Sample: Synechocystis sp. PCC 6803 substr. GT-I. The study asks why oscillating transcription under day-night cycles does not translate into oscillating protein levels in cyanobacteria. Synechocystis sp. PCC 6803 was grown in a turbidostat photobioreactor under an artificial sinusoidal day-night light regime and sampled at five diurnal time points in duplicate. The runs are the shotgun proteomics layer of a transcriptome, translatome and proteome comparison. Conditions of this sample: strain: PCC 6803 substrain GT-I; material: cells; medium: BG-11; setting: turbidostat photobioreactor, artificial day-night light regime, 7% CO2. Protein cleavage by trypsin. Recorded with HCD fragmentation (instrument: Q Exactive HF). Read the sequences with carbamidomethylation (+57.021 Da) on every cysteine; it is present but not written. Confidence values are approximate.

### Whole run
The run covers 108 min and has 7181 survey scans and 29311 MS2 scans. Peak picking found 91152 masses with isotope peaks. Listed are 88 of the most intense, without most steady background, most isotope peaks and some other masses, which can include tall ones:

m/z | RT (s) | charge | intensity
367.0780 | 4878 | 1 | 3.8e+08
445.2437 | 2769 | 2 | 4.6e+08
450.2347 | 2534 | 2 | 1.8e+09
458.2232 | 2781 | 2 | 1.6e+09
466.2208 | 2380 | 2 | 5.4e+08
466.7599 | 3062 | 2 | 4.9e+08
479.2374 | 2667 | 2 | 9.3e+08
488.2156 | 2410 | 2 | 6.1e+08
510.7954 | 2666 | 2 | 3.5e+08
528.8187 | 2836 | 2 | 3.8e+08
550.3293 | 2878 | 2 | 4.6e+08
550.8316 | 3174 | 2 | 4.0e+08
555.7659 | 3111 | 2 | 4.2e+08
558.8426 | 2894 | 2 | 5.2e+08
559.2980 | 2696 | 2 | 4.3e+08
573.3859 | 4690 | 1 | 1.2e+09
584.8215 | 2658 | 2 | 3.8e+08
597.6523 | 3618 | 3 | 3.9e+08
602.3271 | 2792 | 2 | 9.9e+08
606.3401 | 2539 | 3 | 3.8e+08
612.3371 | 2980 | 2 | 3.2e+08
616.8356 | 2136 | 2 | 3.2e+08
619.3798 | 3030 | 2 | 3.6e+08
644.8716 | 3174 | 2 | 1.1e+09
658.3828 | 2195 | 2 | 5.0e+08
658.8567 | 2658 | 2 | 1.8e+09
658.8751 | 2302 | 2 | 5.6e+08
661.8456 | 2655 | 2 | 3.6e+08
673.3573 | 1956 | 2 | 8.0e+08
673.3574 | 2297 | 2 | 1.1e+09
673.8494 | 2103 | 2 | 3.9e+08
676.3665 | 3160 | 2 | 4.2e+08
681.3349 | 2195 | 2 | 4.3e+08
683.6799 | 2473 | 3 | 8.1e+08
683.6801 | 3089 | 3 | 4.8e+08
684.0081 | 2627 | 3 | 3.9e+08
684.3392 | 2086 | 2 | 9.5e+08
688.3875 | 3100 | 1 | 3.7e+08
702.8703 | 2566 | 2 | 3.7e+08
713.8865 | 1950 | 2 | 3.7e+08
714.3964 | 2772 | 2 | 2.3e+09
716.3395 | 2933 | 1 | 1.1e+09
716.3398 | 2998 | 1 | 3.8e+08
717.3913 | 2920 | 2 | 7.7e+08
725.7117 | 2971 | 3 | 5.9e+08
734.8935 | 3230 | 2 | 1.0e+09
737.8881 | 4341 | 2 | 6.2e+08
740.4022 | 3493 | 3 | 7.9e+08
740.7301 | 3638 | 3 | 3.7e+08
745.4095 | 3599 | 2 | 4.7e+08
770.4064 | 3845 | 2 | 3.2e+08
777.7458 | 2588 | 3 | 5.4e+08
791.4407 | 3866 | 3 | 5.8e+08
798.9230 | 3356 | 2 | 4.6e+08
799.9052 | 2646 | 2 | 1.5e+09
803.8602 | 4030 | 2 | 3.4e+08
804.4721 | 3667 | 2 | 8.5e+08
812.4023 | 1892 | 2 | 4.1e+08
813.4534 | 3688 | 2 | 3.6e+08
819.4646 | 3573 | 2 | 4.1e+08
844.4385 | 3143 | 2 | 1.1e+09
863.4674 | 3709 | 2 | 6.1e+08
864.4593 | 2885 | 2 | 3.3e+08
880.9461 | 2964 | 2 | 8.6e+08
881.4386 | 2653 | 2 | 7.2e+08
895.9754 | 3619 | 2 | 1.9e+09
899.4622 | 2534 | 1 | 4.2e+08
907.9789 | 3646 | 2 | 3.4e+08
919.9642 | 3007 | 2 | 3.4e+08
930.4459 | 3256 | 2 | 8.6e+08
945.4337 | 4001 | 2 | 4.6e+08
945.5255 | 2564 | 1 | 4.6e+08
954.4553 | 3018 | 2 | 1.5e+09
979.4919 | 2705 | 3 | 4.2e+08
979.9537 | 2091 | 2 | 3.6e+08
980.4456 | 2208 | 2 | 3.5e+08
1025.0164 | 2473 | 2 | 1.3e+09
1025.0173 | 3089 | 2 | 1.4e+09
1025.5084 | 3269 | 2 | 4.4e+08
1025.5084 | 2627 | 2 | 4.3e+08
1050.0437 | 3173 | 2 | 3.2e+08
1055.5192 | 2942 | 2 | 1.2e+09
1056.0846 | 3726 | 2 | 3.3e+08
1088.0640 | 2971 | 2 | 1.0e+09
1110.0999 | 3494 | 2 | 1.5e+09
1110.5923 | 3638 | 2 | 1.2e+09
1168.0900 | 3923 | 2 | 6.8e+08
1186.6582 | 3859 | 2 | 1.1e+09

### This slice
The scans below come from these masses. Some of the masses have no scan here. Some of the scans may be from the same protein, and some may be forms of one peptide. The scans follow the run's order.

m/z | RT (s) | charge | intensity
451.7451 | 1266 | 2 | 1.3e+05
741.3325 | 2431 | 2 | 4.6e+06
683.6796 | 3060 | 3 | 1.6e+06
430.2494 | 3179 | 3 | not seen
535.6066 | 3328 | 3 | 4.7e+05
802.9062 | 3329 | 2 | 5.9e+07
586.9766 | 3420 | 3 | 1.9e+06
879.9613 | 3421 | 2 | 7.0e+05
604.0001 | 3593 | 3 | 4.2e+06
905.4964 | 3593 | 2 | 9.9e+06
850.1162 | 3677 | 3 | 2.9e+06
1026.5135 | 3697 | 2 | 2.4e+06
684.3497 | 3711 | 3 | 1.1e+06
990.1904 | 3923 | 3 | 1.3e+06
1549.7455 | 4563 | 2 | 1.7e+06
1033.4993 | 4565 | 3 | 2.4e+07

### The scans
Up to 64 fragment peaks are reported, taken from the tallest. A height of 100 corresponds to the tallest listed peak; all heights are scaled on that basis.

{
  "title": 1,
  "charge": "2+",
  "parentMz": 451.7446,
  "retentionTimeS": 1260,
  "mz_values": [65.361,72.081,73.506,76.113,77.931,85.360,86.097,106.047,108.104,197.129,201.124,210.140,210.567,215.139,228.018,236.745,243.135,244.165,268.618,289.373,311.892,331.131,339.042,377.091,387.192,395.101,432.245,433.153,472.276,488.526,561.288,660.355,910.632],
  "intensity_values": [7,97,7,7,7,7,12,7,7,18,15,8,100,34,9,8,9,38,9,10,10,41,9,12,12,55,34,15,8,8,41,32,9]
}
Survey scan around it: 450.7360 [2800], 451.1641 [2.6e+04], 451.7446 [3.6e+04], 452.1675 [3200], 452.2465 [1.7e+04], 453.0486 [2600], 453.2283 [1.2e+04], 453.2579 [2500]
Matched peaks: 72.08 (imm. V), 86.10 (imm. L/I), 215.14 (a2+), 243.14 (b2+), 244.17 (y2+), 432.25 (y4+), 561.29 (y5+), 660.36 (y6+)
Sequence: ELVESTPK (confident)
Protein: Large ribosomal subunit protein bL12 (rplL, P23349)

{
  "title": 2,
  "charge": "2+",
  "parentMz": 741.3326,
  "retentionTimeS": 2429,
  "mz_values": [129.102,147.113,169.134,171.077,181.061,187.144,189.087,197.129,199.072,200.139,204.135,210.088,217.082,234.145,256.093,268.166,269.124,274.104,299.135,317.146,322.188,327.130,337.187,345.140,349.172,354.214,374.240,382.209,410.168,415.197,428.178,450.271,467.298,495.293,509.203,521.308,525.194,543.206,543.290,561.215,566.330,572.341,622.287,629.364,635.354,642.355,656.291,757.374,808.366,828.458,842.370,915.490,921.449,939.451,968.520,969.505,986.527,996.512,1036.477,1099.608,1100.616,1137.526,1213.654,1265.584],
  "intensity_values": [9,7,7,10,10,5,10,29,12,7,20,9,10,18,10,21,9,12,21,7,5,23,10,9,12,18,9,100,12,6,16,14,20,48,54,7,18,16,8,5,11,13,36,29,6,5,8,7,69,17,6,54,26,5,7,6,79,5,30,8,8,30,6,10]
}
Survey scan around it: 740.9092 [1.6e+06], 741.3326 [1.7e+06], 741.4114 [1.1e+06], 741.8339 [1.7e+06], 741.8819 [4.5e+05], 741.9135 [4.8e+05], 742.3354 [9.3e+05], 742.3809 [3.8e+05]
Matched peaks: 129.10 (y1-H2O+), 147.11 (y1+), 189.09 (a2+), 199.07 (b2-H2O+), 217.08 (b2+), 234.15 (y2+), 256.09 (b3-H2O+), 274.10 (b3+), 317.15 (a4+), 327.13 (b4-H2O+), 345.14 (b4+), 349.17 (y3+), 415.20 (DIW internal), 428.18 (b5-H2O+), 509.20 (y4+), 543.21 (b6-H2O+), 561.22 (b6+), 622.29 (y5+), 656.29 (b7-H2O+), 808.37 (y6+), 842.37 (b8-H2O+), 921.45 (y7+), 1036.48 (y8+), 1137.53 (y9+), 1265.58 (y11+)
Sequence: ESGATDIWICDSK (confident)
Protein: Malic enzyme (me, P72661)

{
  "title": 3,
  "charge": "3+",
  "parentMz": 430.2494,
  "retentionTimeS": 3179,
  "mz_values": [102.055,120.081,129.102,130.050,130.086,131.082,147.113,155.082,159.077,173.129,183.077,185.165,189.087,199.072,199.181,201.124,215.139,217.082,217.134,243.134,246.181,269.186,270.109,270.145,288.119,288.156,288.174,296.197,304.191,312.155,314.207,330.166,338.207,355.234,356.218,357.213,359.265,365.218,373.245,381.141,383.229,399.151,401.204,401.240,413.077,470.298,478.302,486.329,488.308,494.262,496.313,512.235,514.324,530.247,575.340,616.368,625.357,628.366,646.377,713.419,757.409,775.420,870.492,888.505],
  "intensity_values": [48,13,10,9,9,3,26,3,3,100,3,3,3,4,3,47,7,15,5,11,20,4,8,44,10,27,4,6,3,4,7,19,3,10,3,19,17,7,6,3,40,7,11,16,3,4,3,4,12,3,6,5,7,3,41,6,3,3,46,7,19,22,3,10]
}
Matched peaks: 102.06 (imm. E), 129.10 (y1-H2O+), 130.09 (y1-NH3+), 131.08 (AS-CO internal), 147.11 (y1+), 159.08 (AS internal), 173.13 (a2+), 189.09 (SE-CO internal), 199.07 (SE-H2O internal), 201.12 (b2+), 215.14 (LE-CO internal), 217.08 (SE internal), 243.13 (LE internal), 246.18 (y2+), 270.11 (EAS-H2O internal), 270.15 (b3-H2O+), 288.12 (EAS internal), 288.16 (b3+), 288.17 (y5++), 296.20 (LSL-H2O internal), 312.16 (SEL-H2O internal), 314.21 (LSL internal), 330.17 (SEL internal), 338.21 (LLE-H2O internal), 356.22 (LLE internal), 359.27 (y3+), 373.25 (a4+), 383.23 (b4-H2O+), 401.20 (LEAS internal), 401.24 (b4+), 470.30 (y4-H2O+), 486.33 (a5+), 488.31 (y4+), 496.31 (b5-H2O+), 514.32 (b5+), 575.34 (y5+), 625.36 (b6-H2O+), 628.37 (y6-H2O+), 646.38 (y6+), 757.41 (y7-H2O+), 775.42 (y7+), 870.49 (y8-H2O+), 888.51 (y8+)
Sequence: SLSLLEASELVK (confident)
Protein: Large ribosomal subunit protein bL12 (rplL, P23349)

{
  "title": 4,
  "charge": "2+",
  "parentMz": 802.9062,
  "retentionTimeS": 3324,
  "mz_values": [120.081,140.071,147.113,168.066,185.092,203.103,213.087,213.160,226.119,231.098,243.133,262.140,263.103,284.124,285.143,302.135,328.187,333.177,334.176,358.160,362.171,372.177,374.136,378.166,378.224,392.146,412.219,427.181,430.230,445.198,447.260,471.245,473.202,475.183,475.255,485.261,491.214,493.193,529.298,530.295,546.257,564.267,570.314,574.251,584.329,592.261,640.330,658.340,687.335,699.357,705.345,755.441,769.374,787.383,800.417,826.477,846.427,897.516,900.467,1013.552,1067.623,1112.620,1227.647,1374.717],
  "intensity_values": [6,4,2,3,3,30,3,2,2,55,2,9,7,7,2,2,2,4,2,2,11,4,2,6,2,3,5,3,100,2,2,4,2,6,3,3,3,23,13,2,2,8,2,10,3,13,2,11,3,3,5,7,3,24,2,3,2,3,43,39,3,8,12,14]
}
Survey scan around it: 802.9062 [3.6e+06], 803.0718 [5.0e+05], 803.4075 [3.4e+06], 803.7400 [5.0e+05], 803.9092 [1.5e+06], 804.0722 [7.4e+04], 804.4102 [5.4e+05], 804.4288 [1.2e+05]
Matched peaks: 120.08 (imm. F), 147.11 (y1+), 203.10 (a2+), 213.09 (b2-H2O+), 213.16 (VI internal), 231.10 (b2+), 243.13 (LE internal), 262.14 (y2+), 263.10 (FD internal), 284.12 (PAD internal), 328.19 (DVI internal), 333.18 (y3+), 358.16 (EEV internal), 362.17 (FDV internal), 372.18 (LEE internal), 374.14 (EFD-H2O internal), 378.17 (b3+), 392.15 (EFD internal), 412.22 (y4-H2O+), 430.23 (y4+), 471.25 (LEEV internal), 475.18 (b4-H2O+), 475.26 (FDVI internal), 485.26 (ILEE internal), 491.21 (EFDV internal), 493.19 (b4+), 529.30 (y5+), 564.27 (a5+), 574.25 (b5-H2O+), 592.26 (b5+), 640.33 (y6-H2O+), 658.34 (y6+), 687.34 (b6-H2O+), 705.35 (b6+), 769.37 (y7-H2O+), 787.38 (y7+), 800.42 (b7-H2O+), 900.47 (y8+), 1013.55 (y9+), 1112.62 (y10+), 1227.65 (y11+), 1374.72 (y12+)
Sequence: TEFDVILEEVPADK (confident)
Protein: Large ribosomal subunit protein bL12 (rplL, P23349)

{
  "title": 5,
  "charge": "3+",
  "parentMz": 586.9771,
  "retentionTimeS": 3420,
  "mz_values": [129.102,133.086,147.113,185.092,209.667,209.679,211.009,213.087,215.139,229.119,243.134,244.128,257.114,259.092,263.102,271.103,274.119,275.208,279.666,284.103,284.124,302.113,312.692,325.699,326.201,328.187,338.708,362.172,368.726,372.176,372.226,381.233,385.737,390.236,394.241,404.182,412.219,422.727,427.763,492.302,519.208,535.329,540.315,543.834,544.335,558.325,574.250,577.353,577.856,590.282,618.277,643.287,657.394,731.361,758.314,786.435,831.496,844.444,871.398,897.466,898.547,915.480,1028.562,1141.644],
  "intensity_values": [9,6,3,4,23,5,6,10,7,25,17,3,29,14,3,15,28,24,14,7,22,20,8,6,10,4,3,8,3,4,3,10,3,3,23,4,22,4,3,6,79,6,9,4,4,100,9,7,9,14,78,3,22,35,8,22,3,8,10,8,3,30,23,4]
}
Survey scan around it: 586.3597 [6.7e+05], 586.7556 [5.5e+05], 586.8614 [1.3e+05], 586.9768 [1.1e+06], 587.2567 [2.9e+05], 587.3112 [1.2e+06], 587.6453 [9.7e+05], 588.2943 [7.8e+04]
Matched peaks: 129.10 (y1-H2O+), 147.11 (y1+), 215.14 (LE-CO internal), 229.12 (a2+), 243.13 (LE internal), 244.13 (DK internal), 257.11 (b2+), 259.09 (EE internal), 263.10 (FD internal), 275.21 (y2+), 279.67 (y5++), 284.12 (PAD internal), 328.19 (DVI internal), 362.17 (FDV internal), 372.18 (LEE internal), 372.23 (y3-H2O+), 390.24 (y3+), 404.18 (b3+), 412.22 (PADK internal), 519.21 (b4+), 540.32 (y5-H2O+), 558.33 (y5+), 590.28 (a5+), 618.28 (b5+), 657.39 (y6+), 731.36 (b6+), 786.44 (y7+), 844.44 (b7+), 897.47 (y8-H2O+), 915.48 (y8+), 1028.56 (y9+), 1141.64 (y10+)
Sequence: [Delta:H(2)C(2)]-TEFDVILEEVPADKK (fairly confident)
Protein: Large ribosomal subunit protein bL12 (rplL, P23349)

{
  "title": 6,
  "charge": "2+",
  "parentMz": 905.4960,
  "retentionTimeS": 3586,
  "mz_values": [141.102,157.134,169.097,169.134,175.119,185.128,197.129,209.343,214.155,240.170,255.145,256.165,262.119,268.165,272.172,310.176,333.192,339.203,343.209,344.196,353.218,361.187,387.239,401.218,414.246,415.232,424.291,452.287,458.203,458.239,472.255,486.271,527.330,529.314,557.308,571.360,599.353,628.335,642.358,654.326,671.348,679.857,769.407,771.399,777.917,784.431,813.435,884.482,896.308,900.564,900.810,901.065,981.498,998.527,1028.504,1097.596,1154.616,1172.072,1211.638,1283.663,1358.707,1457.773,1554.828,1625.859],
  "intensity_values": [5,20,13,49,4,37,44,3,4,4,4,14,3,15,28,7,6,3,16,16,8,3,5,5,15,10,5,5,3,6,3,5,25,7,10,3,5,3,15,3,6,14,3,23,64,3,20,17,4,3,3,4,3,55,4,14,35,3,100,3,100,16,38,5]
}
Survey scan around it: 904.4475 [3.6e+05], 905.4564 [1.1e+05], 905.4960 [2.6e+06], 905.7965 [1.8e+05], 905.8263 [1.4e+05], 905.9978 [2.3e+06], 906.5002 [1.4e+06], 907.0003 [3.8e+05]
Matched peaks: 141.10 (AP-CO internal), 157.13 (a2+), 169.10 (AP internal), 169.13 (PV-CO internal), 175.12 (y1+), 185.13 (b2+), 197.13 (PV internal), 255.15 (y2-NH3+), 256.17 (b3+), 262.12 (FGG internal), 268.17 (APV internal), 272.17 (y2+), 343.21 (y3+), 344.20 (PVF internal), 353.22 (b4+), 361.19 (VFGG internal), 401.22 (PVFG internal), 414.25 (y4+), 415.23 (APVF internal), 424.29 (a5+), 452.29 (b5+), 458.24 (PVFGG internal), 527.33 (y5+), 557.31 (PVFGGV internal), 571.36 (a6+), 599.35 (b6+), 642.36 (y6+), 671.35 (y13-NH3++), 679.86 (y13++), 769.41 (y15-NH3++), 771.40 (y7+), 777.92 (y15++), 813.44 (y16++), 884.48 (y8+), 981.50 (y9-NH3+), 998.53 (y9+), 1097.60 (y10+), 1154.62 (y11+), 1211.64 (y12+), 1283.66 (b13+), 1358.71 (y13+), 1457.77 (y14+), 1554.83 (y15+), 1625.86 (y16+)
Sequence: AIAPVFGGVNLEDIAAPR (confident)
Protein: Malic enzyme (me, P72661)

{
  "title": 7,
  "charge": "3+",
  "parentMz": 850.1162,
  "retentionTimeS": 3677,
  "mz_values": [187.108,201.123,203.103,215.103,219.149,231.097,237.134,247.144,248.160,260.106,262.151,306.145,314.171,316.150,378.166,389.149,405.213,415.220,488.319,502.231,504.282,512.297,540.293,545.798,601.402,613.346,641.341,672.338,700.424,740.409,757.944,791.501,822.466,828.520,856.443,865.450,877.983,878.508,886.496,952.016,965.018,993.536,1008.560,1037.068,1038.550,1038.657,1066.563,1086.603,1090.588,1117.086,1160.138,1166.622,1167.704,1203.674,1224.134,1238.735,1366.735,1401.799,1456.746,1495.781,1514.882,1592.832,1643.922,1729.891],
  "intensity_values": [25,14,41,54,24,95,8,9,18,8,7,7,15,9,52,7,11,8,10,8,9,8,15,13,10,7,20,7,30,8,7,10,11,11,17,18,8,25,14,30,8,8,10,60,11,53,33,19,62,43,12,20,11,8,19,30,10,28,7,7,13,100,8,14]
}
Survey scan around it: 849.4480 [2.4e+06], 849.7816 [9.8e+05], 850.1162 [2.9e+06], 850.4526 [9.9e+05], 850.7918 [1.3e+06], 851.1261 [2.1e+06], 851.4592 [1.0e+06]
Matched peaks: 187.11 (a2+), 201.12 (VT internal), 215.10 (b2+), 219.15 (FV-CO internal), 237.13 (VH internal), 247.14 (FV internal), 262.15 (y2+), 306.15 (TGF internal), 314.17 (b3+), 316.15 (DVT internal), 405.21 (VTGF internal), 415.22 (b4+), 488.32 (y4+), 504.28 (NYLL internal), 545.80 (y9++), 601.40 (y5+), 672.34 (b12++), 856.44 (y14-H2O++), 865.45 (y14++), 878.51 (y7+), 993.54 (y8+), 1066.56 (y18++), 1090.59 (y9+), 1117.09 (y19++), 1166.62 (y20++), 1203.67 (y10+), 1224.13 (y21++), 1366.74 (y11+), 1456.75 (b13+), 1495.78 (y12+), 1592.83 (y13+), 1729.89 (y14+)
Sequence: VDVTGFVVHPEYLPDNYLLISR at M+2 (confident)
Protein: Slr1177 protein (slr1177, P74704)

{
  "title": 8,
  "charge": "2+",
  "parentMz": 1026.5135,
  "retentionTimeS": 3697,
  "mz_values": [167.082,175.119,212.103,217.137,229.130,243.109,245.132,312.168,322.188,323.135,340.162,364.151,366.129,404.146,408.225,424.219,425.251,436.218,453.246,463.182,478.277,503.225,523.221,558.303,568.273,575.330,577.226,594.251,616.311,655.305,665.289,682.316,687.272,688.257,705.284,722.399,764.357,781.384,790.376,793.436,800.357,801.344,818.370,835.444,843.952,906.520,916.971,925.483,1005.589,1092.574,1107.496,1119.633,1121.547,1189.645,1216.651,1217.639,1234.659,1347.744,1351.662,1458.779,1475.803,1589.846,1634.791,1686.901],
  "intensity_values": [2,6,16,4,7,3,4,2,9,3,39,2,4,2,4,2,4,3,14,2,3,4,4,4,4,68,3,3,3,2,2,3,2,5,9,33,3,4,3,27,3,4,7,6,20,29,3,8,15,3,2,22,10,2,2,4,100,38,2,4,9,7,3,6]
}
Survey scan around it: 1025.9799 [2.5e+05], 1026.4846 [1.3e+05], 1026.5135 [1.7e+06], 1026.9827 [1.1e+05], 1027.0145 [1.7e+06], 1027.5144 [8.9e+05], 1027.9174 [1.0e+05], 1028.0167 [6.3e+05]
Matched peaks: 175.12 (y1+), 212.10 (PN internal), 243.11 (NQ internal), 322.19 (y2+), 340.16 (PNQ internal), 366.13 (b3+), 453.25 (PNQI internal), 463.18 (b4+), 478.28 (y4+), 503.23 (YPNQ internal), 558.30 (y5-NH3+), 568.27 (PNQIN[Deamidated] internal), 575.33 (y5+), 577.23 (b5+), 682.32 (PNQIN[Deamidated]N internal), 687.27 (b6-H2O+), 688.26 (b6-NH3+), 705.28 (b6+), 722.40 (y6+), 790.38 (a7+), 793.44 (y7+), 800.36 (b7-H2O+), 801.34 (b7-NH3+), 818.37 (b7+), 835.44 (y15-NH3++), 843.95 (y15++), 906.52 (y8+), 916.97 (y16-NH3++), 925.48 (y16++), 1005.59 (y9+), 1119.63 (y10+), 1217.64 (y11-NH3+), 1234.66 (y11+), 1347.74 (y12+), 1458.78 (y13-NH3+), 1475.80 (y13+), 1589.85 (y14+), 1686.90 (y15+)
Sequence: SDYPNQIN[Deamidated]NVLAFPGVFR (confident)
Protein: Malic enzyme (me, P72661)

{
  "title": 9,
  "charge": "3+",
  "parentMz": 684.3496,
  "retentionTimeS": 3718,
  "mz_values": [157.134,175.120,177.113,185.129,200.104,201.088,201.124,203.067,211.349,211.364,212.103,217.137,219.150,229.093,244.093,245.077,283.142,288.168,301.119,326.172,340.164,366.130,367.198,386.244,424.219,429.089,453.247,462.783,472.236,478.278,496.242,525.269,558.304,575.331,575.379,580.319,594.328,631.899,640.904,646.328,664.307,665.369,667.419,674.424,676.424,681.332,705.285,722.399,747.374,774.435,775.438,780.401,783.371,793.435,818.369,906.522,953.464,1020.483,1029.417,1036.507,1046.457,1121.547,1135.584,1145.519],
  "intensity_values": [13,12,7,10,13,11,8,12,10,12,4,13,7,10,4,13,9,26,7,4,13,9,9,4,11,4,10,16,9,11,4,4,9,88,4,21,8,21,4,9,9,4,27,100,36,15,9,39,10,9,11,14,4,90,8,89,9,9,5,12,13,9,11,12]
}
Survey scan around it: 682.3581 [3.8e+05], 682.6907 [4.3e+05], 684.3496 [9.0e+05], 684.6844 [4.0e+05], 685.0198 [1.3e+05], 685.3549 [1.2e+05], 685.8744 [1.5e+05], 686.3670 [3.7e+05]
Relative to scan 8, the neutral mass is about 0.99 Da lighter. Shared peaks include that scan's b6+, b7+, y1+, y4+, y5+, y6+, y7+ and y8+.
Matched peaks: 157.13 (LA-CO internal), 175.12 (y1+), 185.13 (LA internal), 203.07 (b2+), 212.10 (PN internal), 229.09 (NN internal), 288.17 (y5++), 340.16 (PNQ internal), 366.13 (b3+), 453.25 (PNQI internal), 478.28 (y4+), 558.30 (y5-NH3+), 575.33 (y5+), 665.37 (y12-NH3++), 681.33 (PNQINN internal), 705.29 (b6+), 722.40 (y6+), 793.44 (y7+), 818.37 (b7+), 906.52 (y8+), 1046.46 (b9+), 1145.52 (b10+)
Sequence: SDYPNQINNVLAFPGVFR (confident)
Protein: Malic enzyme (me, P72661)

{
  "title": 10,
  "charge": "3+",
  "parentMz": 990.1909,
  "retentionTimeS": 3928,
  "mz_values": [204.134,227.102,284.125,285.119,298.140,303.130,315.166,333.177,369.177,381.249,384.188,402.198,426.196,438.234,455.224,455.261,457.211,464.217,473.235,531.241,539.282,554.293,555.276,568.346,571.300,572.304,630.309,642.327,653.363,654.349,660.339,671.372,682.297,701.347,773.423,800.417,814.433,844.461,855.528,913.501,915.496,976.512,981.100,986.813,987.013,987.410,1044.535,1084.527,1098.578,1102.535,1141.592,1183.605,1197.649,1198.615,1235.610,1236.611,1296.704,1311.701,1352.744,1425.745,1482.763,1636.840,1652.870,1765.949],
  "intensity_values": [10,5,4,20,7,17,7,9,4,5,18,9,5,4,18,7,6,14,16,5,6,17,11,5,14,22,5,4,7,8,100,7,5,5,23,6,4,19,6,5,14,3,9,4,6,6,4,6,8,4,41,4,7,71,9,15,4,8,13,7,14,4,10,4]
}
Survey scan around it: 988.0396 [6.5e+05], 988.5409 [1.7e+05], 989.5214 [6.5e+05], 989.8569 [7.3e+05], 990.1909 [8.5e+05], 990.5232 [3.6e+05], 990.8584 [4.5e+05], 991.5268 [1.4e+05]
Matched peaks: 204.13 (y2+), 227.10 (PE internal), 284.13 (GPE internal), 285.12 (b3-H2O+), 298.14 (PEA internal), 303.13 (b3+), 315.17 (y3-H2O+), 333.18 (y3+), 369.18 (PEAA internal), 381.25 (ALPV internal), 384.19 (b4-H2O+), 402.20 (b4+), 455.22 (b5-H2O+), 457.21 (PVME internal), 464.22 (y4+), 473.24 (b5+), 554.29 (b6-H2O+), 555.28 (b6-NH3+), 571.30 (y11++), 572.30 (b6+), 642.33 (y6-H2O+), 653.36 (b7-H2O+), 654.35 (b7-NH3+), 660.34 (y6+), 671.37 (b7+), 773.42 (y7+), 844.46 (y8+), 915.50 (y9+), 1044.54 (y10+), 1084.53 (b12-H2O+), 1102.54 (b12+), 1141.59 (y11+), 1183.61 (b13-H2O+), 1198.62 (y12+), 1311.70 (y13+), 1425.75 (y14+), 1482.76 (y15+), 1652.87 (y17+), 1765.95 (y18+)
Sequence: SNTVAVVTDGSAVLGLGNLGPEAALPVMEGK at M+2 (confident)
Protein: Malic enzyme (me, P72661)

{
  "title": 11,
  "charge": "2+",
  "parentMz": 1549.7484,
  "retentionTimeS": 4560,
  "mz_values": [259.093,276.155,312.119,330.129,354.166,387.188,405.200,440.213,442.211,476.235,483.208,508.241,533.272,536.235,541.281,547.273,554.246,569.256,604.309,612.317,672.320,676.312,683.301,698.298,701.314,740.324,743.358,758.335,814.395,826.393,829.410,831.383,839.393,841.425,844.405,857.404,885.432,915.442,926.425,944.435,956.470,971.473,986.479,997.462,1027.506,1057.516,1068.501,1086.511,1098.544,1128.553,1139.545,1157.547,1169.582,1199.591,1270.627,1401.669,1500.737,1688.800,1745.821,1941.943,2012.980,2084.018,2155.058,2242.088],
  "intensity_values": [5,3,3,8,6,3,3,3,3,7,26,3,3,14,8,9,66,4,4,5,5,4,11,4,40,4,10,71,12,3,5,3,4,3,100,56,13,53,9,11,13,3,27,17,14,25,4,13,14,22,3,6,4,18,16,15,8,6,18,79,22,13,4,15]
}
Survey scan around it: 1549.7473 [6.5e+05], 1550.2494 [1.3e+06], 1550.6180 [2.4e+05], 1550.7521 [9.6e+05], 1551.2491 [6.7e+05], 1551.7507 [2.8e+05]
Matched peaks: 259.09 (EE internal), 276.16 (y2+), 312.12 (EEA-H2O internal), 330.13 (EEA internal), 354.17 (b3+), 387.19 (y3-H2O+), 405.20 (y3+), 440.21 (PAEAA internal), 442.21 (PVGGM internal), 476.24 (y4+), 483.21 (b4+), 536.24 (b5-H2O+), 541.28 (PVGGMV internal), 547.27 (y5+), 554.25 (b5+), 569.26 (PAEAAE internal), 676.31 (y6+), 683.30 (b6-H2O+), 701.31 (b6+), 740.32 (b7-H2O+), 758.34 (b7+), 826.39 (y8-H2O+), 829.41 (a8+), 839.39 (b8-H2O+), 844.41 (y8+), 857.40 (b8+), 915.44 (y9+), 926.43 (b9-H2O+), 944.44 (b9+), 971.47 (y21++), 986.48 (y10+), 997.46 (b10-H2O+), 1057.52 (y11+), 1068.50 (b11-H2O+), 1086.51 (b11+), 1128.55 (y12+), 1139.55 (b12-H2O+), 1157.55 (b12+), 1199.59 (y13+), 1270.63 (y14+), 1401.67 (y15+), 1500.74 (y16+), 1688.80 (y18+), 1745.82 (y19+), 1941.94 (y21+), 2012.98 (y22+), 2084.02 (y23+), 2155.06 (y24+), 2242.09 (y25+)
Sequence: [Gln->pyro-Glu]-QIEEAFGVSAAAPVGGMVMAAAAAAPAEAAEEK (confident)
Protein: Large ribosomal subunit protein bL12 (rplL, P23349)

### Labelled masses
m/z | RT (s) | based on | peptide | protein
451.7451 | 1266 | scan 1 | ELVESTPK | rplL
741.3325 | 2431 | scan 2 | ESGATDIWICDSK | Malic enzyme (P72661)
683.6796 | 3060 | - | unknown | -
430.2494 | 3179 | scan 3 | SLSLLEASELVK | rplL
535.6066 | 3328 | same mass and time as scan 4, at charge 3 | TEFDVILEEVPADK | rplL
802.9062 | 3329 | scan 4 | TEFDVILEEVPADK | rplL
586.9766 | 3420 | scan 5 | [Delta:H(2)C(2)]-TEFDVILEEVPADKK | rplL
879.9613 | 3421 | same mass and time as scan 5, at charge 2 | [Delta:H(2)C(2)]-TEFDVILEEVPADKK | rplL
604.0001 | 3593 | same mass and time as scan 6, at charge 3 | AIAPVFGGVNLEDIAAPR | Malic enzyme (P72661)
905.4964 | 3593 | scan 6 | AIAPVFGGVNLEDIAAPR | Malic enzyme (P72661)
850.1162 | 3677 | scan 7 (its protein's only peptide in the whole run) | VDVTGFVVHPEYLPDNYLLISR at M+2 | Slr1177 protein (P74704) (rests on one peptide)
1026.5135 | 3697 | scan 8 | SDYPNQIN[Deamidated]NVLAFPGVFR | Malic enzyme (P72661)
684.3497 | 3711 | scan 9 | SDYPNQINNVLAFPGVFR | Malic enzyme (P72661)
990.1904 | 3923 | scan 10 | SNTVAVVTDGSAVLGLGNLGPEAALPVMEGK at M+2 | Malic enzyme (P72661)
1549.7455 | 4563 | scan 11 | [Gln->pyro-Glu]-QIEEAFGVSAAAPVGGMVMAAAAAAPAEAAEEK | rplL
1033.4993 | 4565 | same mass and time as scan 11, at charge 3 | [Gln->pyro-Glu]-QIEEAFGVSAAAPVGGMVMAAAAAAPAEAAEEK | rplL

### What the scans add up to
- Scans 1, 3, 4, 5 and 11: 5 peptides of Large ribosomal subunit protein bL12 (rplL, P23349). These scans cover residues 14-73 and 93-100 of its 128 residues.
- Scans 2, 6, 8, 9 and 10: 4 peptides of Malic enzyme (me, P72661). These scans cover residues 140-170, 201-218, 284-296 and 381-398 of its 463 residues.